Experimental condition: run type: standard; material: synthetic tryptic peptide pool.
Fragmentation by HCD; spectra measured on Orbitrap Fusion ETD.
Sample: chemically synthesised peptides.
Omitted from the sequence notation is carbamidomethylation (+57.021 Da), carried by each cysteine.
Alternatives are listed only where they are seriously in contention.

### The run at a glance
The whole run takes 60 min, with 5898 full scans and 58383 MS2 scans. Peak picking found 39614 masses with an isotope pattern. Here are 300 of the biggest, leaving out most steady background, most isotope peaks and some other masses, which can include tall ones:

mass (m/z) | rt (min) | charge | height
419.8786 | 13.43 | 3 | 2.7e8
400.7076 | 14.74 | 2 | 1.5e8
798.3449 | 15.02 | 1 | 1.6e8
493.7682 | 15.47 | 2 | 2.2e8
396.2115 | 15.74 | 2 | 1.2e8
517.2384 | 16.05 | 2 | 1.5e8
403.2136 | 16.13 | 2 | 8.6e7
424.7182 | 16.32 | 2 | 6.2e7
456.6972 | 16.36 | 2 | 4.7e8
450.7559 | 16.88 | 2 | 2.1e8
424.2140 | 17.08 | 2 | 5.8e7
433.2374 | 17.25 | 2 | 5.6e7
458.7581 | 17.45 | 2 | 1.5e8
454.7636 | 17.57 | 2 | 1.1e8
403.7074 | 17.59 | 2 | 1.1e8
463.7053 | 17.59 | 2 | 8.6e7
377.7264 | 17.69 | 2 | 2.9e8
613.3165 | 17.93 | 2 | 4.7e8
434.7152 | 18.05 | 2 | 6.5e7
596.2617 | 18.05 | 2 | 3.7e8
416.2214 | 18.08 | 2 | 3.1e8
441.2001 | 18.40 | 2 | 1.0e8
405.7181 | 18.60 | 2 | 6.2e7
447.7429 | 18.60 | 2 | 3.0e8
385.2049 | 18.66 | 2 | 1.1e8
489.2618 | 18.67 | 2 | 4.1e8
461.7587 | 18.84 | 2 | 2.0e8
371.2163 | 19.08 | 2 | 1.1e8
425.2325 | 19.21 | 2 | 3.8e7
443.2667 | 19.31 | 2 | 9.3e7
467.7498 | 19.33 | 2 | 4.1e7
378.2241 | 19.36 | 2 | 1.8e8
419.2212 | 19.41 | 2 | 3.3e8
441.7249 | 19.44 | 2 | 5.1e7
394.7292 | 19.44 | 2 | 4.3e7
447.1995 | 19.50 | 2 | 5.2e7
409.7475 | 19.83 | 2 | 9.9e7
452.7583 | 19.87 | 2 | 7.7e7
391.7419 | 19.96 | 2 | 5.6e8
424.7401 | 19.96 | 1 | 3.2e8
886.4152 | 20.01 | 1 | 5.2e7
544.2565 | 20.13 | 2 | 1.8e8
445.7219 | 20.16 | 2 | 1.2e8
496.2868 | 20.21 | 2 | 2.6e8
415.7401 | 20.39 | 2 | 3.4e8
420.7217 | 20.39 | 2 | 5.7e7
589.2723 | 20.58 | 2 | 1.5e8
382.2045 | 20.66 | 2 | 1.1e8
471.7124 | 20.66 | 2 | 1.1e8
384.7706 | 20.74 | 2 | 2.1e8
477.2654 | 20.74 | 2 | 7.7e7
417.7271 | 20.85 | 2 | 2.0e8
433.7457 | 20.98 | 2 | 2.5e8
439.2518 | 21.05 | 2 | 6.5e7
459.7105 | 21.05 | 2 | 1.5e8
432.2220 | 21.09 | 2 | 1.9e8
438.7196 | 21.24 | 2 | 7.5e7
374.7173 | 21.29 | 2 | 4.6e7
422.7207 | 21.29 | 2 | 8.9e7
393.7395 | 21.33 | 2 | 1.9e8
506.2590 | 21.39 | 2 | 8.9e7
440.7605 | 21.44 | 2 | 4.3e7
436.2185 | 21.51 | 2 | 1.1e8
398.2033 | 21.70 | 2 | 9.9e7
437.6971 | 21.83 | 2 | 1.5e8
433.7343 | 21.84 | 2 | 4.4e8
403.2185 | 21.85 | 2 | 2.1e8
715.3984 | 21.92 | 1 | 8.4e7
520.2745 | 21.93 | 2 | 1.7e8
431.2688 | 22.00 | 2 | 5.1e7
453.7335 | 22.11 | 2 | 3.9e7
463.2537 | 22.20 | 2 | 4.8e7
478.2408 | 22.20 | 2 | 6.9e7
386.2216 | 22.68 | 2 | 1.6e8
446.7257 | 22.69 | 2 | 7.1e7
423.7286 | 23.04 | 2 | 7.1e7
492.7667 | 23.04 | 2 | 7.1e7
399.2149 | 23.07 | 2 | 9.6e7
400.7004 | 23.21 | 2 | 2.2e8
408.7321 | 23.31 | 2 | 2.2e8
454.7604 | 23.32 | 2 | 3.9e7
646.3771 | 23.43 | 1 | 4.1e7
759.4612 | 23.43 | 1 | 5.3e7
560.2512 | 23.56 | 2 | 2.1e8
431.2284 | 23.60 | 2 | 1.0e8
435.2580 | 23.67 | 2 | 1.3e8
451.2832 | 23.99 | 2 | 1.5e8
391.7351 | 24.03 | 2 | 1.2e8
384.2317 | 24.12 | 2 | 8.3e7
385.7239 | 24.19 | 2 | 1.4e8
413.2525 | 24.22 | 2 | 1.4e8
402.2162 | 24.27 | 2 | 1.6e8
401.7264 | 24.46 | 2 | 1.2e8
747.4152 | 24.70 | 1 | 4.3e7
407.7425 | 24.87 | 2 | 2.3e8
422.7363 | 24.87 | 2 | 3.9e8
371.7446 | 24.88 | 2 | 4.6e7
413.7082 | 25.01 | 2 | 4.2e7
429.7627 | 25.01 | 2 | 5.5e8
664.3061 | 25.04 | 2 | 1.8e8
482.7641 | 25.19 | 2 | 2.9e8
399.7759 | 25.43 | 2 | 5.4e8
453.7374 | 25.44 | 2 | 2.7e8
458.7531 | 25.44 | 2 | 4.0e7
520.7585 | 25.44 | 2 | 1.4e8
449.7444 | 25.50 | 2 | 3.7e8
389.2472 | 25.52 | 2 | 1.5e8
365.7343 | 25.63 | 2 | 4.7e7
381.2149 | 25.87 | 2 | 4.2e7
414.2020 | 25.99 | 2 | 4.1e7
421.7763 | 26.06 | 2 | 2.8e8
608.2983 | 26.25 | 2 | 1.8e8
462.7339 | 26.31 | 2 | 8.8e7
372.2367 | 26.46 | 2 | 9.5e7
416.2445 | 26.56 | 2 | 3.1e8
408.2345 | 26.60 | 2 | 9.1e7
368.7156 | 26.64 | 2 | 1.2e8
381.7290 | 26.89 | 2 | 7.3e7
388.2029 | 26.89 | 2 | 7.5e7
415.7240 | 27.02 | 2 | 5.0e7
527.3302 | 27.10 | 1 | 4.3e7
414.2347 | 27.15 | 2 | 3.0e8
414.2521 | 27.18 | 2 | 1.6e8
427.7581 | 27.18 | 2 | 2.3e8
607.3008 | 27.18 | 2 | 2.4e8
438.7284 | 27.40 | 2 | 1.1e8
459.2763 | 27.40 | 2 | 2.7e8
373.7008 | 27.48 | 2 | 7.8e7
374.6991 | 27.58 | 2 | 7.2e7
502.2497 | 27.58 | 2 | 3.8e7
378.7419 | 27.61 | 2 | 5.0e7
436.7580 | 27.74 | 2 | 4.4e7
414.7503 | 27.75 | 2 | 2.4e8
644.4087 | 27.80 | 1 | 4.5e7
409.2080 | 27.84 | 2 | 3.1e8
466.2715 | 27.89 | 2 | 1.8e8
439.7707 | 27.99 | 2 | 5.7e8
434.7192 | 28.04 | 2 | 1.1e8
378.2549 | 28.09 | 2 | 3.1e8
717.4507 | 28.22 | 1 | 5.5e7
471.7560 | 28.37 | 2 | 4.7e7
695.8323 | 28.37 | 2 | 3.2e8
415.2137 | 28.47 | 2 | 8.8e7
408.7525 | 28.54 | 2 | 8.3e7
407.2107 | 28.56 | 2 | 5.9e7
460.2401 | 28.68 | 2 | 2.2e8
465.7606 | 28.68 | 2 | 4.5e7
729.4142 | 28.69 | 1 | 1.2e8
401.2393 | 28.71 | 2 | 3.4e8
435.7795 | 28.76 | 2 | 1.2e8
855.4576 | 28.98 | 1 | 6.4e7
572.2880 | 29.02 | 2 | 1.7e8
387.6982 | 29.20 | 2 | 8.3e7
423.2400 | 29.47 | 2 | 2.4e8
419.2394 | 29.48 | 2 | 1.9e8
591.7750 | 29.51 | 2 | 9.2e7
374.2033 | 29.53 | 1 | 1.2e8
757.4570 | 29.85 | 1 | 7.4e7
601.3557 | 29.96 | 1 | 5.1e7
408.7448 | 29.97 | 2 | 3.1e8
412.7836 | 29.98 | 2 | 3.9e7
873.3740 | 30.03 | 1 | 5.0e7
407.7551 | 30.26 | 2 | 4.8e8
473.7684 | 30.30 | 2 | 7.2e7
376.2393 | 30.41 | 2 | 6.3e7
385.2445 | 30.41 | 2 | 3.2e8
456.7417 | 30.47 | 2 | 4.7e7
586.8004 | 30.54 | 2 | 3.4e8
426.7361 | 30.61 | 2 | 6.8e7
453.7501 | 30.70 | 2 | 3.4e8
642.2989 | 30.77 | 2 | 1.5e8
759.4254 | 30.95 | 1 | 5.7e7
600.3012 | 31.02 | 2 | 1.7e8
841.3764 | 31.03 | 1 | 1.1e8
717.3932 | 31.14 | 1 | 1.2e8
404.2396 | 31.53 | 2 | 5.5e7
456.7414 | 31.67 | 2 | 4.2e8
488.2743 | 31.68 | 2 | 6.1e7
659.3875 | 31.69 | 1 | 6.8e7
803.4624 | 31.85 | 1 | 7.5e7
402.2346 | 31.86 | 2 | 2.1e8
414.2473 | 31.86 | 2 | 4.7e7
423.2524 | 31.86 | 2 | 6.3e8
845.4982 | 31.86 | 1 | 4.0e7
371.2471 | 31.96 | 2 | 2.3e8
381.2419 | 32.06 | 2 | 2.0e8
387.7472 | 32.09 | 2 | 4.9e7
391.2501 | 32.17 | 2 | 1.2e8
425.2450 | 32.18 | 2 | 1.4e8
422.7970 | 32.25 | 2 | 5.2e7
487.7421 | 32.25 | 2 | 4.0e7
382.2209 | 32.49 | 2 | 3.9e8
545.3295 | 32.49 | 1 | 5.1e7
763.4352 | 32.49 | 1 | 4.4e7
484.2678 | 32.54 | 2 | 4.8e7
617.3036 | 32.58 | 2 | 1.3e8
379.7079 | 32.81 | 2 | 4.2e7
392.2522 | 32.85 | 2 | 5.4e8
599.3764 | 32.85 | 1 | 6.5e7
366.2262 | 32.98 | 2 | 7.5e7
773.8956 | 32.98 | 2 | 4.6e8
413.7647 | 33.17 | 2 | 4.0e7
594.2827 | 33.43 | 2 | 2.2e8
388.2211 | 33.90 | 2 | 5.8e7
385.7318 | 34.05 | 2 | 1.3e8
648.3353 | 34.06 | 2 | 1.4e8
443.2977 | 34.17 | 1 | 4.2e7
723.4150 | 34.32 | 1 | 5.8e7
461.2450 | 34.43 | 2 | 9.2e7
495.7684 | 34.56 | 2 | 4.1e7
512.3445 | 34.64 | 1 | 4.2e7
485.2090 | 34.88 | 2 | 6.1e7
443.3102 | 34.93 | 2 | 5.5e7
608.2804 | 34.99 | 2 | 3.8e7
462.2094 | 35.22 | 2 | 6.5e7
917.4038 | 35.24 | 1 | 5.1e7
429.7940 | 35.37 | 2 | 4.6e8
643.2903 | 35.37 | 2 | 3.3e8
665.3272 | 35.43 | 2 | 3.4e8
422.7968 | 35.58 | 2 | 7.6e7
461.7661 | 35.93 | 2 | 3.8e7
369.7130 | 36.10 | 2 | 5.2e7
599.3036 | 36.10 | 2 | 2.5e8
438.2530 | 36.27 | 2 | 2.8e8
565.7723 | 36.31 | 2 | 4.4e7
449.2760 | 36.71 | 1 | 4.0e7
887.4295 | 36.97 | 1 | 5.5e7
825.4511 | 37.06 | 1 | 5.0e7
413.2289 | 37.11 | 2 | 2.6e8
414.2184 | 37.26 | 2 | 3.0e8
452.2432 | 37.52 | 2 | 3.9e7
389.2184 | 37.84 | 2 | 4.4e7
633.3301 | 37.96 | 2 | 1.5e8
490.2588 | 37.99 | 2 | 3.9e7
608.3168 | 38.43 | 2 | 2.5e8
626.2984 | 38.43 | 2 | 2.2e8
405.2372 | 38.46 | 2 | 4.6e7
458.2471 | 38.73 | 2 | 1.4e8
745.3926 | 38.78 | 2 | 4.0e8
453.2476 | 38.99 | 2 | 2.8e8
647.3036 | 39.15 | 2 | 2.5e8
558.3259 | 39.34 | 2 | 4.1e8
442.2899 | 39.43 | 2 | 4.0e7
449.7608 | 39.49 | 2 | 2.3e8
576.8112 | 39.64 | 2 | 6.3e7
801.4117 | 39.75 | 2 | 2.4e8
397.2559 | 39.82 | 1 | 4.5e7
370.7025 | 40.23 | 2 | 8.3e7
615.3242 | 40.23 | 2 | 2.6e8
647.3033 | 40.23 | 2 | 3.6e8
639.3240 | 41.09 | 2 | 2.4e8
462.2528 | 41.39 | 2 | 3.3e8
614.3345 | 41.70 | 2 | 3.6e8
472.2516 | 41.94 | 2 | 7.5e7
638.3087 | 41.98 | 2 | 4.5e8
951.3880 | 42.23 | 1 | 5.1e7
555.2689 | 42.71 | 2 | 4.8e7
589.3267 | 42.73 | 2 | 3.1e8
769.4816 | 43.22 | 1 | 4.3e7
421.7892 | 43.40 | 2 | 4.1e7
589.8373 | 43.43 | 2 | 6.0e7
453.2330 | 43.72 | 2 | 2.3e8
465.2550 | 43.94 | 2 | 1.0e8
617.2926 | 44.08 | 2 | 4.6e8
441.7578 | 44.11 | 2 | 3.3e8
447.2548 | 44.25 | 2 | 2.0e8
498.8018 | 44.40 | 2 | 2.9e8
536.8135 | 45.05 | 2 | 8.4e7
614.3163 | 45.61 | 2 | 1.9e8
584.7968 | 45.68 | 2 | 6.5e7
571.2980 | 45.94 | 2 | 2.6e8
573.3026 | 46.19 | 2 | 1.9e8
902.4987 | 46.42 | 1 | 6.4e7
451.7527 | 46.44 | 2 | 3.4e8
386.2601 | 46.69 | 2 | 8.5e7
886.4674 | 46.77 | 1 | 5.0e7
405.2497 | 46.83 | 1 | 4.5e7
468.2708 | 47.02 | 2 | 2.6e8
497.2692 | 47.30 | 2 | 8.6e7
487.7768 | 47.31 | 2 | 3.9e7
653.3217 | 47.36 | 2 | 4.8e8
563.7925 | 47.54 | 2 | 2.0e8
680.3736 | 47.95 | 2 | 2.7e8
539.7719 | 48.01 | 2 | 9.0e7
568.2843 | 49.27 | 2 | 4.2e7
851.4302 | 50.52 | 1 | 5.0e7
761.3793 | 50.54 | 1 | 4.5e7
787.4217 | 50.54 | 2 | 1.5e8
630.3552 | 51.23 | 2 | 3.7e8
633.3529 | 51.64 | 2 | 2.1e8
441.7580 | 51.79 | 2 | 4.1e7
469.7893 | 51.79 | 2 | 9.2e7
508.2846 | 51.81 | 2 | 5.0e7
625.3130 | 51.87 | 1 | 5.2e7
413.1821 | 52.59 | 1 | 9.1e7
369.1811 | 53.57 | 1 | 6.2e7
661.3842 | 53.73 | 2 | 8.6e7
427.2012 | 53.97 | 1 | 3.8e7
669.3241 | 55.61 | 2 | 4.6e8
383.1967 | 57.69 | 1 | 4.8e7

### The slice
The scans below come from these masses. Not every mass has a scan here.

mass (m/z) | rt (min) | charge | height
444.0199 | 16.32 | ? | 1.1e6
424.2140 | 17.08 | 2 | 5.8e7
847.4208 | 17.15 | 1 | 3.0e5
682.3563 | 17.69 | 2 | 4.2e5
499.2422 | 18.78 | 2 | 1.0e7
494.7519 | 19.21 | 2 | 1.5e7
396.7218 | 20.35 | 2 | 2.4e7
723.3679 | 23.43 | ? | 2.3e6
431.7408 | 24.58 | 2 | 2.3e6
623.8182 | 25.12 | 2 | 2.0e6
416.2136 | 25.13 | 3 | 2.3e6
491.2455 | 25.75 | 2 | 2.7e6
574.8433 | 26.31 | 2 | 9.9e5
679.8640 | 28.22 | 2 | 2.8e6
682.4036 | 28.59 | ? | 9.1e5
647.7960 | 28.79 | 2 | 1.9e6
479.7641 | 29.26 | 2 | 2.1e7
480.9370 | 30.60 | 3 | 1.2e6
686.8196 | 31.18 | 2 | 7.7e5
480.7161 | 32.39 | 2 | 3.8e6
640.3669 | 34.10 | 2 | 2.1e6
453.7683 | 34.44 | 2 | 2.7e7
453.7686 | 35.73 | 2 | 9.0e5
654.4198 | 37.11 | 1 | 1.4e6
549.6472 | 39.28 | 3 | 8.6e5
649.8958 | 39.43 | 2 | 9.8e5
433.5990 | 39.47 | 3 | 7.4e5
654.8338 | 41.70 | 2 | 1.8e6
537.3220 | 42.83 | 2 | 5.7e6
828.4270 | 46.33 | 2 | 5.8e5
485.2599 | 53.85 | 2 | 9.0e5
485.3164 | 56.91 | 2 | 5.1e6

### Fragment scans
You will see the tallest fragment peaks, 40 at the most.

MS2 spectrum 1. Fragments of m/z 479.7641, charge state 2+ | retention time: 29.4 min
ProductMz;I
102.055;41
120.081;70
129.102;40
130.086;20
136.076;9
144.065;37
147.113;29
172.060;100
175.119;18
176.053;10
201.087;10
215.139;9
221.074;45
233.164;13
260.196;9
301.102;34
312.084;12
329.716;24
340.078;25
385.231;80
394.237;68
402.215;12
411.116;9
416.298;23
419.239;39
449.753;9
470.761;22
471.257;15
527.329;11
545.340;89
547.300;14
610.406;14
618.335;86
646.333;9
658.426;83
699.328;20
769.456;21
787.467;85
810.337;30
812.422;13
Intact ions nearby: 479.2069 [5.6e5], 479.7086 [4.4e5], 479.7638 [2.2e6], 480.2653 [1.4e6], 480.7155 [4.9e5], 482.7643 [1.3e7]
ID: [Acetyl]-EEIERLK
Certainty: 85%
Other candidates: none of these (confidence 15%)
Annotated peaks: 102.06 is immonium E, 129.10 is y(1)-18, 130.09 is y(1)-17, 144.07 is a(1), 147.11 is y(1), 172.06 is b(1), 260.20 is y(2), 301.10 is b(2), 329.72 is y(5)^2, 385.23 is y(6)-18^2, 394.24 is y(6)^2, 416.30 is y(3), 470.76 is prec-18^2, 527.33 is y(4)-18, 545.34 is y(4), 658.43 is y(5), 699.33 is b(5), 769.46 is y(6)-18, 787.47 is y(6), 812.42 is b(6)

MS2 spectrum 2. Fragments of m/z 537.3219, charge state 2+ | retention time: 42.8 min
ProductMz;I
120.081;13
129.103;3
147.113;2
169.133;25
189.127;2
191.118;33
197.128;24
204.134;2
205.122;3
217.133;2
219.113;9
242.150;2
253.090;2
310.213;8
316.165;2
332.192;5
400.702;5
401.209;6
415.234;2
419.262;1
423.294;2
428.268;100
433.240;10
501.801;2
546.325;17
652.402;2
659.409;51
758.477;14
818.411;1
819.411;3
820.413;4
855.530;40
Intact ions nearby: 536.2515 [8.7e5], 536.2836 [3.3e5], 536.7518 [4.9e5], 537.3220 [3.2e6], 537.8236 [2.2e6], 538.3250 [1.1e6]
ID: AFPVLLTGAGK
Certainty: 99%
Annotated peaks: 120.08 is immonium F, 129.10 is y(1)-18, 147.11 is y(1), 169.13 is internal PV-28, 191.12 is a(2), 197.13 is internal PV, 204.13 is y(2), 219.11 is b(2), 310.21 is internal PVL, 316.17 is b(3), 332.19 is y(4), 415.23 is b(4), 419.26 is y(9)-18^2, 423.29 is internal PVLL, 428.27 is y(9)^2, 433.24 is y(5), 501.80 is y(10)^2, 546.33 is y(6), 659.41 is y(7), 758.48 is y(8), 855.53 is y(9)

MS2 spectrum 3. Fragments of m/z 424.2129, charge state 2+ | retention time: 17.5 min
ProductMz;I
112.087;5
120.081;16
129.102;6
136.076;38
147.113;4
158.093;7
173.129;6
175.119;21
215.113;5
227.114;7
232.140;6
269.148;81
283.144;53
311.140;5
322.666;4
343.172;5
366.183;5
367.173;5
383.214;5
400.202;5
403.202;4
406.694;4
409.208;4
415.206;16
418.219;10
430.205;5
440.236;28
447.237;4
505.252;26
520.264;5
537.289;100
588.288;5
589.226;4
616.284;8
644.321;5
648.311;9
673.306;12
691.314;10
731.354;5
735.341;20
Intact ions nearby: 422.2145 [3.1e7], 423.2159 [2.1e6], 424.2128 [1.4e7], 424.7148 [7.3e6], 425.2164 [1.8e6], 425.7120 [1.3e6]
ID: [Acetyl]-GSRSWGR
Certainty: 80%
Other candidates: none of these (confidence 20%)
Annotated peaks: 112.09 is immonium R-17, 158.09 is y(1)-17, 175.12 is y(1), 215.11 is y(2)-17, 232.14 is y(2), 322.67 is y(5)-17^2, 343.17 is b(3), 366.18 is y(6)-17^2, 415.21 is prec-18^2, 418.22 is y(3), 430.21 is b(4), 505.25 is y(4), 588.29 is a(5), 616.28 is b(5), 644.32 is y(5)-17, 673.31 is b(6), 731.35 is y(6)-17

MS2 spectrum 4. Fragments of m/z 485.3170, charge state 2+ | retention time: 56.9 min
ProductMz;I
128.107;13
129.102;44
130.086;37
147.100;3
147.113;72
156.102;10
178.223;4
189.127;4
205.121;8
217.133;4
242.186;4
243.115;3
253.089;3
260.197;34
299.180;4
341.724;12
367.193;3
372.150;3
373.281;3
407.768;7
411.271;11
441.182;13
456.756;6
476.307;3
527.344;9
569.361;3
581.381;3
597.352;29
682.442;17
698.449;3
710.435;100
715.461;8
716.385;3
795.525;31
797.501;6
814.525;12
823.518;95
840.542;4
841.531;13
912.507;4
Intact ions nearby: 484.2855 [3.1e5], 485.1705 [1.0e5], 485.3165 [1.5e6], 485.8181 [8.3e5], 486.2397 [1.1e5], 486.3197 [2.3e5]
ID: [Acetyl]-LVRWLLK
Certainty: 85%
Other candidates: none of these (confidence 15%)
Annotated peaks: 128.11 is a(1), 129.10 is y(1)-18, 130.09 is y(1)-17, 147.11 is y(1), 156.10 is b(1), 242.19 is y(2)-18, 260.20 is y(2), 299.18 is b(4)^2, 373.28 is y(3), 407.77 is y(6)^2, 411.27 is b(3), 476.31 is prec-18^2, 597.35 is b(4), 682.44 is a(5), 710.44 is b(5), 715.46 is y(5), 795.53 is a(6), 797.50 is y(6)-17, 814.53 is y(6), 823.52 is b(6)

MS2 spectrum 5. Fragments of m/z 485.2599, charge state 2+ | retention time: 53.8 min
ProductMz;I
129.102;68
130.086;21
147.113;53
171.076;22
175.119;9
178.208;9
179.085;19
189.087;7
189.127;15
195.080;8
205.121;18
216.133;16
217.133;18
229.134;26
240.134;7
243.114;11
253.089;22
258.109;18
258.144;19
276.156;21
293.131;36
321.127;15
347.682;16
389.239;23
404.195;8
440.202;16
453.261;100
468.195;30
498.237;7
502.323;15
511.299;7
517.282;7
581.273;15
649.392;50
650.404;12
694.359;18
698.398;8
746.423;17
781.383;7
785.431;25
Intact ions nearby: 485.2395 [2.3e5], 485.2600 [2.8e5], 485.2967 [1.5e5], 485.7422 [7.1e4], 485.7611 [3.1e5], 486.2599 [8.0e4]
ID: [Acetyl]-MFFLIEK
Certainty: 85%
Other candidates: none of these (confidence 15%)
Annotated peaks: 129.10 is y(1)-18, 130.09 is y(1)-17, 147.11 is y(1), 258.14 is y(2)-18, 276.16 is y(2), 293.13 is a(2), 321.13 is b(2), 389.24 is y(3), 440.20 is a(3), 468.20 is b(3), 502.32 is y(4), 581.27 is b(4), 649.39 is y(5), 694.36 is b(5)

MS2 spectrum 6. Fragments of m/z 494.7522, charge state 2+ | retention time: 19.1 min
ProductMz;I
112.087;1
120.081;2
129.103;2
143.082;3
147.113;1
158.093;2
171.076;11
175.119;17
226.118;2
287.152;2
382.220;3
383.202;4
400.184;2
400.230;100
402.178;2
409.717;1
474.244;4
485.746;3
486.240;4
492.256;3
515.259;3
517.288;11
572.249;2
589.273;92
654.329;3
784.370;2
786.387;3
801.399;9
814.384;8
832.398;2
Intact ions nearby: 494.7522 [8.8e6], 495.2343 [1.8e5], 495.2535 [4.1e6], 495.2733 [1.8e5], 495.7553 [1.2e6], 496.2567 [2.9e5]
ID: [Acetyl]-QFRDPQR
Certainty: 90%
Annotated peaks: 112.09 is immonium R-17, 120.08 is immonium F, 143.08 is a(1), 158.09 is y(1)-17, 171.08 is b(1), 175.12 is y(1), 226.12 is internal PQ, 382.22 is y(3)-18, 383.20 is y(3)-17, 400.23 is y(3), 409.72 is y(6)^2, 474.24 is b(3), 485.75 is prec-18^2, 486.24 is prec-17^2, 515.26 is y(4), 572.25 is b(4)-17, 589.27 is b(4), 654.33 is y(5)-17, 786.39 is a(6), 801.40 is y(6)-17, 814.38 is b(6)

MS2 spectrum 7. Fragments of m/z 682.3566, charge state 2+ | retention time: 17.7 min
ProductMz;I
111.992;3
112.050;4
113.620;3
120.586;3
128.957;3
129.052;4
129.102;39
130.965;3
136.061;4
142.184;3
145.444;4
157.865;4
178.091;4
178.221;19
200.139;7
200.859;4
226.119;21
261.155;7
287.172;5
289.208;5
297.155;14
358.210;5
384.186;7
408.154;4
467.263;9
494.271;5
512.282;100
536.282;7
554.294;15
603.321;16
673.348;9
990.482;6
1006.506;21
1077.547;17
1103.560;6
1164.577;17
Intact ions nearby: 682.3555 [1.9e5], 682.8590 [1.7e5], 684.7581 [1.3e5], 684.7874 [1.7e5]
ID: AKSASSSEELINK
Certainty: 90%
Annotated peaks: 129.10 is y(1)-18, 200.14 is b(2), 261.16 is y(2), 287.17 is b(3), 358.21 is b(4), 673.35 is prec-18^2, 990.48 is b(10), 1006.51 is y(9), 1077.55 is y(10), 1103.56 is b(11), 1164.58 is y(11)

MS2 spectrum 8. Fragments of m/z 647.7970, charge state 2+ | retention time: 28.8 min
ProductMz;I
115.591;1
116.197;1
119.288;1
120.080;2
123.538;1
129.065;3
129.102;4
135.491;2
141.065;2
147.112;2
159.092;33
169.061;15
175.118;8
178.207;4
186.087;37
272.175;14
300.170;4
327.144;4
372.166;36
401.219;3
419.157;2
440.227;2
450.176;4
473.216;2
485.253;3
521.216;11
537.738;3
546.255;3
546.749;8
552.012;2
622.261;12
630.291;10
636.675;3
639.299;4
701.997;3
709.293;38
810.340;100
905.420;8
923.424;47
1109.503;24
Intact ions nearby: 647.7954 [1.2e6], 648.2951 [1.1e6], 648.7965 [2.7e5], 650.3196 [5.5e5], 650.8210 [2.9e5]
ID: GQWLTSTACDR
Certainty: 99%
Annotated peaks: 159.09 is immonium W, 169.06 is b(2)-17, 175.12 is y(1), 186.09 is b(2), 272.18 is internal WL-28, 300.17 is internal WL, 372.17 is b(3), 401.22 is internal WLT, 450.18 is y(3), 485.25 is b(4), 521.22 is y(4), 546.26 is y(9)-18^2, 622.26 is y(5), 709.29 is y(6), 810.34 is y(7), 905.42 is y(8)-18, 923.42 is y(8), 1109.50 is y(9)

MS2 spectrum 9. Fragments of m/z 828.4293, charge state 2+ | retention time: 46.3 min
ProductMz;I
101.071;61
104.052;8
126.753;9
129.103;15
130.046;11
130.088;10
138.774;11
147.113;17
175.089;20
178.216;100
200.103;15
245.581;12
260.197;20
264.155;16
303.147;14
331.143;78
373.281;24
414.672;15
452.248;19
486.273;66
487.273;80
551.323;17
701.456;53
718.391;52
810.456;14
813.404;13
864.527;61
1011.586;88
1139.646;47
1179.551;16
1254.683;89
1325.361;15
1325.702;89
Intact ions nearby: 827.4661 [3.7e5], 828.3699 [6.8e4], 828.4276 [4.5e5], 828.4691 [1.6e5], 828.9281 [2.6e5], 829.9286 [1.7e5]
ID: MAQADQFYSQILLK
Certainty: 99%
Annotated peaks: 101.07 is immonium Q, 104.05 is immonium M, 129.10 is y(1)-18, 130.09 is y(1)-17, 147.11 is y(1), 175.09 is a(2), 200.10 is internal AQ, 260.20 is y(2), 303.15 is a(3), 331.14 is b(3), 373.28 is y(3), 701.46 is y(6), 864.53 is y(7), 1011.59 is y(8), 1139.65 is y(9), 1254.68 is y(10), 1325.70 is y(11)

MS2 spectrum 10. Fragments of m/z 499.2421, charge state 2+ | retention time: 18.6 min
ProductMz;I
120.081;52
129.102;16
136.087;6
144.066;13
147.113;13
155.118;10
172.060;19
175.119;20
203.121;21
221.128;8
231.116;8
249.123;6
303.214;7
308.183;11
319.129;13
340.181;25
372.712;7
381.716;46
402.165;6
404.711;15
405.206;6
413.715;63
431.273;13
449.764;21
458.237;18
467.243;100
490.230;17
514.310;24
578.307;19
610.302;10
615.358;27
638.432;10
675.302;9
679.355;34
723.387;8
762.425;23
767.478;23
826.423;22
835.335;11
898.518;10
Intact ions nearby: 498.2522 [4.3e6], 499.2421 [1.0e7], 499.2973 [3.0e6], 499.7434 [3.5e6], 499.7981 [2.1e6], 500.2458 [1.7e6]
ID: [Acetyl]-EFTM[Oxidation]QKR
Certainty: 90%
Annotated peaks: 120.08 is immonium F, 144.07 is a(1), 172.06 is b(1), 175.12 is y(1), 221.13 is internal FT-28, 249.12 is internal FT, 303.21 is y(2), 308.18 is y(5)-64^2, 319.13 is b(2), 340.18 is y(5)^2, 381.72 is y(6)-64^2, 402.17 is b(3)-18, 404.71 is y(6)-18^2, 405.21 is y(6)-17^2, 413.72 is y(6)^2, 431.27 is y(3), 467.24 is prec-64^2, 514.31 is y(4)-64, 578.31 is y(4), 615.36 is y(5)-64, 679.36 is y(5), 762.43 is y(6)-64, 826.42 is y(6)

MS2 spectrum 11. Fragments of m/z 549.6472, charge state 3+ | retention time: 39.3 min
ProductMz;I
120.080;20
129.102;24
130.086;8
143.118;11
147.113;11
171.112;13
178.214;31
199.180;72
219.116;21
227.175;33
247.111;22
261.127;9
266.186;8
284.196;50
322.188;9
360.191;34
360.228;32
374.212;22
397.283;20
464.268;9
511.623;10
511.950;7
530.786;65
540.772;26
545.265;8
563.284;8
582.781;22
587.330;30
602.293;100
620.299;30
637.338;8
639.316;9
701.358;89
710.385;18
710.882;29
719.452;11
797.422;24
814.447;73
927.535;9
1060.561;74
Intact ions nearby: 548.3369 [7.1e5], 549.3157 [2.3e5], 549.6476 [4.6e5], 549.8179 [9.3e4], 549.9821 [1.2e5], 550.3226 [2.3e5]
ID: IIM[Oxidation]VLPEDPKYALK selected as M+1
Certainty: 90%
Annotated peaks: 129.10 is y(1)-18, 130.09 is y(1)-17, 147.11 is y(1), 199.18 is a(2), 227.18 is b(2), 360.23 is y(6)^2, 374.21 is b(3), 530.79 is y(9)^2, 587.33 is y(10)^2, 710.39 is y(12)^2, 710.88 is y(12)^2 iso1, 719.45 is y(6), 1060.56 is y(9)

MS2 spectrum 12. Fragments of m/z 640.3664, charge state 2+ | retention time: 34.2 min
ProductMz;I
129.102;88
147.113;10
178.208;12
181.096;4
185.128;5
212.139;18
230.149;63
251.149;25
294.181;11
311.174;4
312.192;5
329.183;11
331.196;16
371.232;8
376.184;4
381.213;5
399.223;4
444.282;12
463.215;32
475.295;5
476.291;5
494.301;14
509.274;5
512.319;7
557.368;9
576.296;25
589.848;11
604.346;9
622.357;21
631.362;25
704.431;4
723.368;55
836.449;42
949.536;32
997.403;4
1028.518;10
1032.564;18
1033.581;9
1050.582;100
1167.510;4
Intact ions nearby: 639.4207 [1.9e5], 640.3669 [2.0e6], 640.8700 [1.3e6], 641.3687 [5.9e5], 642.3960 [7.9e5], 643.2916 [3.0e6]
ID: TKTLLFISNDK
Certainty: 99%
Annotated peaks: 129.10 is y(1)-18, 147.11 is y(1), 212.14 is b(2)-18, 230.15 is b(2), 331.20 is b(3), 376.18 is y(3), 444.28 is b(4), 463.22 is y(4), 475.30 is internal TLLF, 557.37 is b(5), 576.30 is y(5), 589.85 is y(10)^2, 631.36 is prec-18^2, 704.43 is b(6), 723.37 is y(6), 836.45 is y(7), 949.54 is y(8), 1032.56 is y(9)-18, 1050.58 is y(9)

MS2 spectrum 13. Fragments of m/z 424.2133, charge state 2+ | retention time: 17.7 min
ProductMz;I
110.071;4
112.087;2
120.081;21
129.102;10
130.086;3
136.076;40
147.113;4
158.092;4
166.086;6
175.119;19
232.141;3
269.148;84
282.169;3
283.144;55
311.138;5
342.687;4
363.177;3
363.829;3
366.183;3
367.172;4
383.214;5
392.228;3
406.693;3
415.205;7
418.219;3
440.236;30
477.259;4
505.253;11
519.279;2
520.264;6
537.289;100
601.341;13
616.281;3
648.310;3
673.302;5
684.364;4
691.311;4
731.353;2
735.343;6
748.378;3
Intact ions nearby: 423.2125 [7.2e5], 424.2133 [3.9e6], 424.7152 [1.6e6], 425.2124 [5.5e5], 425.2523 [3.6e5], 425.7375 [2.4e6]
ID: YFPGAHR
Certainty: 90%
Annotated peaks: 110.07 is immonium H, 112.09 is immonium R-17, 120.08 is immonium F, 136.08 is immonium Y, 158.09 is y(1)-17, 175.12 is y(1), 269.15 is y(5)^2, 283.14 is a(2), 311.14 is b(2), 363.18 is internal PGAH, 383.21 is y(3), 415.21 is prec-18^2, 440.24 is y(4), 520.26 is y(5)-17, 537.29 is y(5)

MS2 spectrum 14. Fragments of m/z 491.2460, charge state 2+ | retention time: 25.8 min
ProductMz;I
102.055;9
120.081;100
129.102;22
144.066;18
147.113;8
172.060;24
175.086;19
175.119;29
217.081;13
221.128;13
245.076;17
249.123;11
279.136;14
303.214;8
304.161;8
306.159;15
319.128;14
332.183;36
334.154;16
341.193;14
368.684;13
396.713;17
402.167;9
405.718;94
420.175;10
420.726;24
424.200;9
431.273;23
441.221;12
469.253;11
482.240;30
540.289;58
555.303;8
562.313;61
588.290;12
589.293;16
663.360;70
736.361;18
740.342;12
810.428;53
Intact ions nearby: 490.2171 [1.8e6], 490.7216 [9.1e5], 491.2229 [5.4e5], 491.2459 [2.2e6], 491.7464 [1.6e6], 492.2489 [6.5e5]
Against scan 10, this peptide measures about 15.99 Da lighter. Shared peaks include that scan's b(1), b(2), y(1), y(2) and y(3). Moved by the same mass, divided by the ion's charge: scan 10's y(4) to 562.31, y(5) to 663.36, y(5)^2 to 332.18, y(6) to 810.43, y(6)^2 to 405.72.
ID: [Acetyl]-EFTMQKR
Certainty: 90%
Annotated peaks: 102.06 is immonium E, 120.08 is immonium F, 144.07 is a(1), 172.06 is b(1), 175.12 is y(1), 221.13 is internal FT-28, 249.12 is internal FT, 303.21 is y(2), 319.13 is b(2), 332.18 is y(5)^2, 396.71 is y(6)-18^2, 402.17 is b(3)-18, 405.72 is y(6)^2, 420.18 is b(3), 431.27 is y(3), 482.24 is prec-18^2, 562.31 is y(4), 663.36 is y(5), 810.43 is y(6)

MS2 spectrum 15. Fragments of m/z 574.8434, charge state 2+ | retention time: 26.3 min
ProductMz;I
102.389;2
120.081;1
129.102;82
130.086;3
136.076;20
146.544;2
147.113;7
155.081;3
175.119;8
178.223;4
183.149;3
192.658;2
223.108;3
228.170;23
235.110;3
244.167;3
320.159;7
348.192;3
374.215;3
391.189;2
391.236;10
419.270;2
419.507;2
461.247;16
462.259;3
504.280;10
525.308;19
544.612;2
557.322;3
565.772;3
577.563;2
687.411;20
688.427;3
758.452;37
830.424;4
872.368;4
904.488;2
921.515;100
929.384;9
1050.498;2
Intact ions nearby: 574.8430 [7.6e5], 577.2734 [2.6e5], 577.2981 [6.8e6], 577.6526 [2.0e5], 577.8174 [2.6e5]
ID: VKYALISAQR
Certainty: 99%
Annotated peaks: 136.08 is immonium Y, 175.12 is y(1), 228.17 is b(2), 235.11 is internal YA, 348.19 is internal YAL, 374.22 is y(3), 391.24 is b(3), 461.25 is y(4), 525.31 is y(9)^2, 687.41 is y(6), 758.45 is y(7), 904.49 is y(8)-17, 921.52 is y(8)

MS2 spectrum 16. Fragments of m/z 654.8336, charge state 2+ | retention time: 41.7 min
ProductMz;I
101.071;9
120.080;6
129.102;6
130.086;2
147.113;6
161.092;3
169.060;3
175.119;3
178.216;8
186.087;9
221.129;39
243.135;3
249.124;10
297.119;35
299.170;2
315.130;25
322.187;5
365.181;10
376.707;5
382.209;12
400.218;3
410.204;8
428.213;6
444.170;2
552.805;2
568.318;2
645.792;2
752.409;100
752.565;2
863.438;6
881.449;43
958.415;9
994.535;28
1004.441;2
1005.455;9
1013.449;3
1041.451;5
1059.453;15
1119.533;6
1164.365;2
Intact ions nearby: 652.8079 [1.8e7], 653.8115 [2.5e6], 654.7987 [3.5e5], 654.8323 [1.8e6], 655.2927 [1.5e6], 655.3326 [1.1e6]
ID: EGQIEPSFVFR
Certainty: 95%
Annotated peaks: 101.07 is immonium Q, 120.08 is immonium F, 169.06 is b(2)-18, 175.12 is y(1), 186.09 is internal GQ, 243.14 is internal IE, 297.12 is b(3)-18, 299.17 is internal GQI, 315.13 is b(3), 322.19 is y(2), 376.71 is y(6)^2, 400.22 is a(4), 410.20 is b(4)-18, 428.21 is b(4), 568.32 is y(4), 752.41 is y(6), 863.44 is y(7)-18, 881.45 is y(7), 994.54 is y(8)

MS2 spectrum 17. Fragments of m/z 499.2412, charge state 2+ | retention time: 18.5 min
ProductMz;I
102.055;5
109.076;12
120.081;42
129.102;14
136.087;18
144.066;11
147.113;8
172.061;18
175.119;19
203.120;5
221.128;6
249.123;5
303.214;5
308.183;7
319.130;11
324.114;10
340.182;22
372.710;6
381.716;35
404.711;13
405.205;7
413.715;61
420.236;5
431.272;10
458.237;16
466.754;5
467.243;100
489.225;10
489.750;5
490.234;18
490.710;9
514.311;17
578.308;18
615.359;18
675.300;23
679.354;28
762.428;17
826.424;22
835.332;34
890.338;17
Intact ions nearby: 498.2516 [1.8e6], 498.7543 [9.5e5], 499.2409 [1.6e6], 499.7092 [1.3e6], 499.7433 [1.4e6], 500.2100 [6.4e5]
The same precursor as scan 10 and at about the same time. Shared peaks include scan 10's y(1), y(2), y(3), y(4), y(5), y(5)^2, y(6) and y(6)^2.
ID: [Acetyl]-EFTM[Oxidation]QKR
Certainty: 90%
Annotated peaks: 102.06 is immonium E, 120.08 is immonium F, 144.07 is a(1), 172.06 is b(1), 175.12 is y(1), 221.13 is internal FT-28, 249.12 is internal FT, 303.21 is y(2), 308.18 is y(5)-64^2, 319.13 is b(2), 340.18 is y(5)^2, 381.72 is y(6)-64^2, 404.71 is y(6)-18^2, 405.21 is y(6)-17^2, 413.72 is y(6)^2, 431.27 is y(3), 467.24 is prec-64^2, 490.23 is prec-18^2, 514.31 is y(4)-64, 578.31 is y(4), 615.36 is y(5)-64, 679.35 is y(5), 762.43 is y(6)-64, 826.42 is y(6)

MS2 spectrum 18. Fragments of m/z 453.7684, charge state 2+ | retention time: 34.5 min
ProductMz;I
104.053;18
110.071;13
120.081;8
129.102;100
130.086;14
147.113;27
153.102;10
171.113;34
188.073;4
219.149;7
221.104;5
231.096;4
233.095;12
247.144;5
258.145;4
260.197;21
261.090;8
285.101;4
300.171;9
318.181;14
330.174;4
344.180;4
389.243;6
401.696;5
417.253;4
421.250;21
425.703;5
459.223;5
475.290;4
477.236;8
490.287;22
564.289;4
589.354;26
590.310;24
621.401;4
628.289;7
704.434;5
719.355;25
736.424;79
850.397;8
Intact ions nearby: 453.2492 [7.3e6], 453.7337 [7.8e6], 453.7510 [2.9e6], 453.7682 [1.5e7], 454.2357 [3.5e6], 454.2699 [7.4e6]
ID: [Acetyl]-KFVTELK
Certainty: 90%
Annotated peaks: 120.08 is immonium F, 129.10 is y(1)-18, 130.09 is y(1)-17, 147.11 is y(1), 171.11 is b(1), 219.15 is internal FV-28, 231.10 is internal TE, 247.14 is internal FV, 260.20 is y(2), 300.17 is b(2)-18, 318.18 is b(2), 344.18 is internal TEL, 389.24 is y(3), 417.25 is b(3), 477.24 is internal FVTE, 490.29 is y(4), 589.35 is y(5), 736.42 is y(6)

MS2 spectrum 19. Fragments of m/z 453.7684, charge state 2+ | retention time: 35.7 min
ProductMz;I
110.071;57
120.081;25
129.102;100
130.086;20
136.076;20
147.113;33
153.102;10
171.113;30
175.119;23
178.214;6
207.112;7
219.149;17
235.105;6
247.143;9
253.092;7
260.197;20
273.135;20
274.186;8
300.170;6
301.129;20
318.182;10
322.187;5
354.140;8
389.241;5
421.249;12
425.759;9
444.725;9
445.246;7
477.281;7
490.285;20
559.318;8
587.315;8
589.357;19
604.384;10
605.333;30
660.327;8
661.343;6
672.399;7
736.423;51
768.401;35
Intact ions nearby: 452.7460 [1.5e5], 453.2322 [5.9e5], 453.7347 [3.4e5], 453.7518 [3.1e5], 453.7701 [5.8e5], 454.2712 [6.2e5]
The same precursor as scan 18. The peaks in common include that scan's b(1), b(2), y(1), y(2), y(3), y(4), y(5) and y(6).
ID: [Acetyl]-KFVTELK
Certainty: 90%
Annotated peaks: 120.08 is immonium F, 129.10 is y(1)-18, 130.09 is y(1)-17, 147.11 is y(1), 171.11 is b(1), 260.20 is y(2), 300.17 is b(2)-18, 318.18 is b(2), 389.24 is y(3), 490.29 is y(4), 589.36 is y(5), 736.42 is y(6)

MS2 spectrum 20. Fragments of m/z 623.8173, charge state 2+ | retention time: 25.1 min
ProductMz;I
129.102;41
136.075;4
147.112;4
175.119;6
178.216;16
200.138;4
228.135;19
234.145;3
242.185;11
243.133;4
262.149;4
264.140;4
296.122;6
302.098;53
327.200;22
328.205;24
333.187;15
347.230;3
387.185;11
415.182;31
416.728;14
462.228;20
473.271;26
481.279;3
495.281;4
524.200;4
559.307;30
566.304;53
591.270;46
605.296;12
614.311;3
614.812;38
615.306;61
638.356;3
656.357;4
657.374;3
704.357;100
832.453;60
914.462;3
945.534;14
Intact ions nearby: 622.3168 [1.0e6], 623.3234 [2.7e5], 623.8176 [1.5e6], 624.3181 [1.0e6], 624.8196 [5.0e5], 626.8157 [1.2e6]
ID: N[Deamidated]GELKLEEASR
Certainty: 99%
Annotated peaks: 175.12 is y(1), 242.19 is internal LK, 243.13 is internal EL, 262.15 is y(2), 302.10 is b(3), 333.19 is y(3), 387.19 is a(4), 415.18 is b(4), 416.73 is y(7)^2, 462.23 is y(4), 473.27 is y(8)^2, 566.30 is y(10)^2, 591.27 is y(5), 614.81 is prec-18^2, 615.31 is prec-17^2, 638.36 is b(6)-18, 656.36 is b(6), 704.36 is y(6), 832.45 is y(7), 945.53 is y(8)

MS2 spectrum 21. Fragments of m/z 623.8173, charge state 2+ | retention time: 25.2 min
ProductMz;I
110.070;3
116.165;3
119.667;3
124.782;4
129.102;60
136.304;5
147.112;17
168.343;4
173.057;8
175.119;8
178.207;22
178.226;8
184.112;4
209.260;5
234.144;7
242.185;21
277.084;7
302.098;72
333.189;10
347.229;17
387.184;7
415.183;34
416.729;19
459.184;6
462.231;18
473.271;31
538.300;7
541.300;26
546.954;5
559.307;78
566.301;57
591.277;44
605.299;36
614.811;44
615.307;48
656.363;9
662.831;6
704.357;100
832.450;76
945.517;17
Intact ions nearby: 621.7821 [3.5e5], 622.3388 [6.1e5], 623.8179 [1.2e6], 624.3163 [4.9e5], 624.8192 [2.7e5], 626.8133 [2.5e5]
Same precursor as scan 20 and at about the same time. Shared peaks include that scan's y(3), y(4), y(5), y(6), y(7), y(7)^2, y(8)^2 and y(10)^2.
ID: N[Deamidated]GELKLEEASR
Certainty: 99%
Annotated peaks: 173.06 is b(2), 175.12 is y(1), 242.19 is internal LK, 302.10 is b(3), 333.19 is y(3), 415.18 is b(4), 416.73 is y(7)^2, 462.23 is y(4), 473.27 is y(8)^2, 566.30 is y(10)^2, 591.28 is y(5), 614.81 is prec-18^2, 615.31 is prec-17^2, 656.36 is b(6), 704.36 is y(6), 832.45 is y(7)

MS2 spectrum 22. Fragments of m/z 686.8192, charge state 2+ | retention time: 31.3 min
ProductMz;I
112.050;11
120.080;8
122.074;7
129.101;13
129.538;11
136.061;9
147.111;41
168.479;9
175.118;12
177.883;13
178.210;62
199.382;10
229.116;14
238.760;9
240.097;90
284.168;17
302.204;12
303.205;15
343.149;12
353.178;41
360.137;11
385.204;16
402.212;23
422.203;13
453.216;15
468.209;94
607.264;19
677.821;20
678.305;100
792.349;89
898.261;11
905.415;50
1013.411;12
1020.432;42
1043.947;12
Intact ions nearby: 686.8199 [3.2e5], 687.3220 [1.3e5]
ID: [Gln->pyro-Glu]-QQLDLNACYHK
Certainty: 99%
Annotated peaks: 129.10 is y(1)-18, 147.11 is y(1), 229.12 is internal LD, 240.10 is b(2), 284.17 is y(2), 353.18 is b(3), 453.22 is y(7)^2, 468.21 is b(4), 607.26 is y(4), 677.82 is prec-18^2, 678.31 is y(5), 792.35 is y(6), 905.42 is y(7), 1020.43 is y(8)

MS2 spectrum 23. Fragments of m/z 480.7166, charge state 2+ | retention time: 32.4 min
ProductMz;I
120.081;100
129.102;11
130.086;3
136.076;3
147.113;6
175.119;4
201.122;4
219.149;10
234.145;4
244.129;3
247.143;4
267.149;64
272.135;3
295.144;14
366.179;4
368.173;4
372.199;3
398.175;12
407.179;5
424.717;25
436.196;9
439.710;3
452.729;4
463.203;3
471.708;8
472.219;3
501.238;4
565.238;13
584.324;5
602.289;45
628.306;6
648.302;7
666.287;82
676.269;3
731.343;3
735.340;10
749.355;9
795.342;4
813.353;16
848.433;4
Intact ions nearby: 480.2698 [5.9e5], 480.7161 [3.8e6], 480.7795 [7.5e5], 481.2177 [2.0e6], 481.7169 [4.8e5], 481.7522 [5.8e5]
ID: FFTEM[Oxidation]NR
Certainty: 99%
Annotated peaks: 120.08 is immonium F, 175.12 is y(1), 267.15 is a(2), 272.14 is y(2)-17, 295.14 is b(2), 372.20 is y(3)-64, 398.18 is y(6)-18^2, 407.18 is y(6)^2, 436.20 is y(3), 471.71 is prec-18^2, 501.24 is y(4)-64, 565.24 is y(4), 602.29 is y(5)-64, 666.29 is y(5), 749.36 is y(6)-64, 795.34 is y(6)-18, 813.35 is y(6)

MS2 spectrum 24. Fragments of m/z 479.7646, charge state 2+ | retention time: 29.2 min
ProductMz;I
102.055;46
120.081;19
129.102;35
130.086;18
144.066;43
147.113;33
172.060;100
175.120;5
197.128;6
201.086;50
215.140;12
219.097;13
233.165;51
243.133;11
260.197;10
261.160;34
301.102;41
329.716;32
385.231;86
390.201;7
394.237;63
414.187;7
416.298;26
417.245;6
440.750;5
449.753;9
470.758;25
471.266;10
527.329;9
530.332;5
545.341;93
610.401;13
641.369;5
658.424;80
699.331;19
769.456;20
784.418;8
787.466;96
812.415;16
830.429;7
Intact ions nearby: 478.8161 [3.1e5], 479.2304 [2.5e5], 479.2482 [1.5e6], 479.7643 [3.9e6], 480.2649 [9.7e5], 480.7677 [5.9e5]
The same precursor as scan 1 and at about the same time. Shared peaks include that scan's y(1), y(2), y(3), y(4), y(5), y(5)^2, y(6) and y(6)^2.
ID: [Acetyl]-EEIERLK
Certainty: 85%
Other candidates: none of these (confidence 15%)
Annotated peaks: 102.06 is immonium E, 129.10 is y(1)-18, 130.09 is y(1)-17, 144.07 is a(1), 147.11 is y(1), 172.06 is b(1), 215.14 is internal EI-28, 243.13 is internal EI, 260.20 is y(2), 301.10 is b(2), 329.72 is y(5)^2, 385.23 is y(6)-18^2, 394.24 is y(6)^2, 414.19 is b(3), 416.30 is y(3), 470.76 is prec-18^2, 527.33 is y(4)-18, 545.34 is y(4), 658.42 is y(5), 699.33 is b(5), 769.46 is y(6)-18, 784.42 is a(6), 787.47 is y(6), 812.42 is b(6)

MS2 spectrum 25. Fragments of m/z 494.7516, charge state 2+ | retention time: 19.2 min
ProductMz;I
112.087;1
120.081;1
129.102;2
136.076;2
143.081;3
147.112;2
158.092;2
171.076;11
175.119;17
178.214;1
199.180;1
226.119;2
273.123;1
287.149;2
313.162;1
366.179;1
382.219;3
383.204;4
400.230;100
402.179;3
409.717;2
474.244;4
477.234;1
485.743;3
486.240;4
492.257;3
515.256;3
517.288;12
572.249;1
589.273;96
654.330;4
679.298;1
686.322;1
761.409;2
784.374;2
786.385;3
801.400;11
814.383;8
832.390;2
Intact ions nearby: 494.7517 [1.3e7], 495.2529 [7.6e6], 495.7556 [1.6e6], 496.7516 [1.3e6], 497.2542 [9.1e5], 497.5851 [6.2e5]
The same precursor as scan 6 and at about the same time. Recurring here: scan 6's b(1), b(3), b(4), b(6), y(1), y(3), y(4) and y(6)^2.
ID: [Acetyl]-QFRDPQR
Certainty: 90%
Annotated peaks: 112.09 is immonium R-17, 120.08 is immonium F, 143.08 is a(1), 158.09 is y(1)-17, 171.08 is b(1), 175.12 is y(1), 226.12 is internal PQ, 382.22 is y(3)-18, 383.20 is y(3)-17, 400.23 is y(3), 409.72 is y(6)^2, 474.24 is b(3), 485.74 is prec-18^2, 486.24 is prec-17^2, 515.26 is y(4), 572.25 is b(4)-17, 589.27 is b(4), 654.33 is y(5)-17, 686.32 is b(5), 786.39 is a(6), 801.40 is y(6)-17, 814.38 is b(6)

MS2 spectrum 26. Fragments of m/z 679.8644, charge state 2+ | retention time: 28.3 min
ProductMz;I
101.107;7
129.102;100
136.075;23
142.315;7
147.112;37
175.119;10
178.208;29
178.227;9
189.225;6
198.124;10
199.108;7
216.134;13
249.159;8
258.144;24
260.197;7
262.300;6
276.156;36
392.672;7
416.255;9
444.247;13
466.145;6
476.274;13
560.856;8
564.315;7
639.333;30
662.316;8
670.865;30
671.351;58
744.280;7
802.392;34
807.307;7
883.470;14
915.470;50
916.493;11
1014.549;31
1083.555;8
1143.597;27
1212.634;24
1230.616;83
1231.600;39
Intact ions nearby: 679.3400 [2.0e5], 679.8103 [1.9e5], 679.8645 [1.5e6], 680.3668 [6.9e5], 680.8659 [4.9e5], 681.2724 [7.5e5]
ID: KSEVLYYTVEK
Certainty: 99%
Annotated peaks: 101.11 is a(1), 129.10 is y(1)-18, 136.08 is immonium Y, 147.11 is y(1), 198.12 is b(2)-18, 199.11 is b(2)-17, 216.13 is b(2), 258.14 is y(2)-18, 276.16 is y(2), 444.25 is b(4), 476.27 is y(4), 639.33 is y(5), 670.87 is prec-18^2, 671.35 is prec-17^2, 802.39 is y(6), 883.47 is b(7), 915.47 is y(7), 1014.55 is y(8), 1083.56 is b(9), 1143.60 is y(9), 1212.63 is b(10), 1230.62 is y(10)

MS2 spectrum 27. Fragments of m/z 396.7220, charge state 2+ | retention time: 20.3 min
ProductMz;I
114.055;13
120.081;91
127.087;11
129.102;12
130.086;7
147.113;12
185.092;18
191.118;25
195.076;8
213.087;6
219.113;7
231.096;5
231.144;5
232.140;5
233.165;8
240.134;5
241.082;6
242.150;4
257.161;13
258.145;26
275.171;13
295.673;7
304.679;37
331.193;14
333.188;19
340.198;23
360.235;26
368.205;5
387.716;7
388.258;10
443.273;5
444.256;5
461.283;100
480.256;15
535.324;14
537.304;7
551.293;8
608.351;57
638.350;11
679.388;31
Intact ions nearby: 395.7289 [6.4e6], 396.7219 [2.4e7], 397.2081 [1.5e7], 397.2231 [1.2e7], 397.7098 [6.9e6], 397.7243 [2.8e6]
ID: [Acetyl]-AAFTGRK
Certainty: 90%
Annotated peaks: 114.06 is b(1), 120.08 is immonium F, 129.10 is y(1)-18, 130.09 is y(1)-17, 147.11 is y(1), 185.09 is b(2), 191.12 is internal AF-28, 219.11 is internal AF, 231.14 is y(4)^2, 295.67 is y(5)-18^2, 304.68 is y(5)^2, 331.19 is y(6)-18^2, 340.20 is y(6)^2, 360.24 is y(3), 387.72 is prec-18^2, 443.27 is y(4)-18, 444.26 is y(4)-17, 461.28 is y(4), 608.35 is y(5), 679.39 is y(6)

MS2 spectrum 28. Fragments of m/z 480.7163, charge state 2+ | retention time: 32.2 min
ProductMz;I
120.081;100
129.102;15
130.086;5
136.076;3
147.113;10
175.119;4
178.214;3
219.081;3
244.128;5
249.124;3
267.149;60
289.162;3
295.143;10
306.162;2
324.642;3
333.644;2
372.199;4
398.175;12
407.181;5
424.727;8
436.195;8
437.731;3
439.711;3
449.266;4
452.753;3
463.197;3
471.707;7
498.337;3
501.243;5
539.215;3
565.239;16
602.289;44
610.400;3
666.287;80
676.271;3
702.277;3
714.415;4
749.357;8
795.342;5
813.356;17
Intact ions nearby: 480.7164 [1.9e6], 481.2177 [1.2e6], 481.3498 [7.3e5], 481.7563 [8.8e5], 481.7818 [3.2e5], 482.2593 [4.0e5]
Same precursor as scan 23 and at about the same time. Shared peaks include that scan's b(2), y(1), y(3), y(4), y(5), y(6) and y(6)^2.
ID: FFTEM[Oxidation]NR
Certainty: 99%
Annotated peaks: 120.08 is immonium F, 175.12 is y(1), 249.12 is internal FT, 267.15 is a(2), 289.16 is y(2), 295.14 is b(2), 324.64 is y(5)-18^2, 333.64 is y(5)^2, 372.20 is y(3)-64, 398.18 is y(6)-18^2, 407.18 is y(6)^2, 436.20 is y(3), 471.71 is prec-18^2, 501.24 is y(4)-64, 565.24 is y(4), 602.29 is y(5)-64, 666.29 is y(5), 749.36 is y(6)-64, 795.34 is y(6)-18, 813.36 is y(6)

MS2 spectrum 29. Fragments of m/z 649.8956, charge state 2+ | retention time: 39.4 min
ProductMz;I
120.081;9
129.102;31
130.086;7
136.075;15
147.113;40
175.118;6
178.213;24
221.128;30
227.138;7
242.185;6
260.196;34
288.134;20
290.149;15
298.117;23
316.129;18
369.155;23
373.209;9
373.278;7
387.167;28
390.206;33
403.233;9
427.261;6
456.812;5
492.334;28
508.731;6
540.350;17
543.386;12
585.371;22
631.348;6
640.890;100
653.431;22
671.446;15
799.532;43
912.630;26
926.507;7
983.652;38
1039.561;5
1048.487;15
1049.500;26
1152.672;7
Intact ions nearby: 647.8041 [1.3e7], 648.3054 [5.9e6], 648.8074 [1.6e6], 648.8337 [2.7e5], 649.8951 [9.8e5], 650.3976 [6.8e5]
ID: EWAIKQGILLK
Certainty: 99%
Annotated peaks: 129.10 is y(1)-18, 130.09 is y(1)-17, 147.11 is y(1), 242.19 is y(2)-18, 260.20 is y(2), 288.13 is a(2), 298.12 is b(2)-18, 316.13 is b(2), 369.16 is b(3)-18, 373.28 is y(3), 387.17 is b(3), 456.81 is y(8)^2, 492.33 is y(9)^2, 543.39 is y(5), 585.37 is y(10)^2, 640.89 is prec-18^2, 671.45 is y(6), 799.53 is y(7), 912.63 is y(8), 926.51 is b(8), 983.65 is y(9), 1152.67 is b(10)

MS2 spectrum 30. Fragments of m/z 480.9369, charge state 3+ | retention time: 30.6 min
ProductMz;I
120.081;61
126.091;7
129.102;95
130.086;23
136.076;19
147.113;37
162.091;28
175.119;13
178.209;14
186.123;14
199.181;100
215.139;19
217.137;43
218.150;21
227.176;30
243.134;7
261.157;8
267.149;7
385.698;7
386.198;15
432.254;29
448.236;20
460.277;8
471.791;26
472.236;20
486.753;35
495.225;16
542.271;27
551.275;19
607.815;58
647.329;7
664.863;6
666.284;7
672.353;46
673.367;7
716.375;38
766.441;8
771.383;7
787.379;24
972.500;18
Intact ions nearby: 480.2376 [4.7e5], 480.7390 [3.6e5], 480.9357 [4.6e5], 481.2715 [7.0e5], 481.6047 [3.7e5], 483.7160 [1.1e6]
ID: LILEGKDPDLEAK
Certainty: 99%
Annotated peaks: 129.10 is y(1)-18, 130.09 is y(1)-17, 147.11 is y(1), 186.12 is internal GK, 199.18 is a(2), 215.14 is internal LE-28, 218.15 is y(2), 227.18 is b(2), 243.13 is internal LE, 460.28 is y(4), 486.75 is y(9)^2, 542.27 is y(10)-18^2, 551.28 is y(10)^2, 607.82 is y(11)^2, 672.35 is y(6), 787.38 is y(7), 972.50 is y(9)

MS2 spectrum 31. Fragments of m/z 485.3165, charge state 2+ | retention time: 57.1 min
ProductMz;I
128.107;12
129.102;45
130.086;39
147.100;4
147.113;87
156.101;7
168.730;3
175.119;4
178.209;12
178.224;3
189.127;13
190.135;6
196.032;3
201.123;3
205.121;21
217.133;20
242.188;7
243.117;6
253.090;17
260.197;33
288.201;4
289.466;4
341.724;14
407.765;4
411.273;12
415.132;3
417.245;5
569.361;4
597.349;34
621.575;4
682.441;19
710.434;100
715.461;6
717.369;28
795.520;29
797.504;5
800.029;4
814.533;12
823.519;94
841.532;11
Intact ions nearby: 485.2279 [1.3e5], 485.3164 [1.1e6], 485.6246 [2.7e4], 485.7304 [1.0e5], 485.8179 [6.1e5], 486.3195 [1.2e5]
The same precursor as scan 4 and at about the same time. The peaks in common include that scan's b(4), b(5), b(6), y(1), y(2), y(5), y(6) and y(6)^2.
ID: [Acetyl]-LVRWLLK
Certainty: 85%
Other candidates: none of these (confidence 15%)
Annotated peaks: 128.11 is a(1), 129.10 is y(1)-18, 130.09 is y(1)-17, 147.11 is y(1), 156.10 is b(1), 242.19 is y(2)-18, 260.20 is y(2), 407.77 is y(6)^2, 411.27 is b(3), 597.35 is b(4), 682.44 is a(5), 710.43 is b(5), 715.46 is y(5), 795.52 is a(6), 797.50 is y(6)-17, 814.53 is y(6), 823.52 is b(6)

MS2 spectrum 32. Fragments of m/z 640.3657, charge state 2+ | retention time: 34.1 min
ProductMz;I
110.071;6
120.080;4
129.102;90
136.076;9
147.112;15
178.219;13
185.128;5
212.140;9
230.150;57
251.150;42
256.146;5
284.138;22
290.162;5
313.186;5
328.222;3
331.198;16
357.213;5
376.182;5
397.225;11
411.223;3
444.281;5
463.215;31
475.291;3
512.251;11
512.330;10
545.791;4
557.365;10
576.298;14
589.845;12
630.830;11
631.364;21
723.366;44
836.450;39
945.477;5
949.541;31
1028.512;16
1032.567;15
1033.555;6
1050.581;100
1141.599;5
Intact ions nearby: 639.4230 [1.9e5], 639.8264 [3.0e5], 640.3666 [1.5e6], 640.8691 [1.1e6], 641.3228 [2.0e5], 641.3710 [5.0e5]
Same precursor as scan 12 and at about the same time. Recurring here: that scan's y(3), y(4), y(5), y(6), y(7), y(8), y(9) and y(10)^2.
ID: TKTLLFISNDK
Certainty: 99%
Annotated peaks: 120.08 is immonium F, 129.10 is y(1)-18, 147.11 is y(1), 212.14 is b(2)-18, 230.15 is b(2), 313.19 is b(3)-18, 328.22 is internal TLL, 331.20 is b(3), 376.18 is y(3), 444.28 is b(4), 463.22 is y(4), 475.29 is internal TLLF, 557.37 is b(5), 576.30 is y(5), 589.85 is y(10)^2, 631.36 is prec-18^2, 723.37 is y(6), 836.45 is y(7), 949.54 is y(8), 1032.57 is y(9)-18, 1033.56 is y(9)-17, 1050.58 is y(9)

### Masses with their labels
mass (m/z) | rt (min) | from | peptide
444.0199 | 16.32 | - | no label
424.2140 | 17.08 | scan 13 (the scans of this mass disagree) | YFPGAHR
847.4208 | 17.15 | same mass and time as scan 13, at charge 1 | YFPGAHR
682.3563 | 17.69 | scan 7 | AKSASSSEELINK
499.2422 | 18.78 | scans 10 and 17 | [Acetyl]-EFTM[Oxidation]QKR
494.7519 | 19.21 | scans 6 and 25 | [Acetyl]-QFRDPQR
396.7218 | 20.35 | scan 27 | [Acetyl]-AAFTGRK
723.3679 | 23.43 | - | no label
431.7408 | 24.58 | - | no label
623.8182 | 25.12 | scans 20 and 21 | N[Deamidated]GELKLEEASR
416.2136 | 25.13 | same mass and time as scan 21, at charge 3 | N[Deamidated]GELKLEEASR
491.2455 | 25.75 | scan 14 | [Acetyl]-EFTMQKR
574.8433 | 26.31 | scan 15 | VKYALISAQR
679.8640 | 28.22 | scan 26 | KSEVLYYTVEK
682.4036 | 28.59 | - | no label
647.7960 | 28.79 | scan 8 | GQWLTSTACDR
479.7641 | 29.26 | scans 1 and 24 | [Acetyl]-EEIERLK
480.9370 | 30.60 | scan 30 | LILEGKDPDLEAK
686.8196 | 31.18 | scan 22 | [Gln->pyro-Glu]-QQLDLNACYHK
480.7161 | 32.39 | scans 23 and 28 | FFTEM[Oxidation]NR
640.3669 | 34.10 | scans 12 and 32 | TKTLLFISNDK
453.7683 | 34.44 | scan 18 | [Acetyl]-KFVTELK
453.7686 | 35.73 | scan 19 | [Acetyl]-KFVTELK
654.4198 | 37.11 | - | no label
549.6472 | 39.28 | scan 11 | IIM[Oxidation]VLPEDPKYALK selected as M+1
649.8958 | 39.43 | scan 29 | EWAIKQGILLK
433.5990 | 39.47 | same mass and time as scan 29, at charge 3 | EWAIKQGILLK
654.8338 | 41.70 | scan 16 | EGQIEPSFVFR
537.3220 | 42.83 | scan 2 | AFPVLLTGAGK
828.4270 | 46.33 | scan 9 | MAQADQFYSQILLK
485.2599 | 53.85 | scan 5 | [Acetyl]-MFFLIEK
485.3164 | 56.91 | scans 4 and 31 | [Acetyl]-LVRWLLK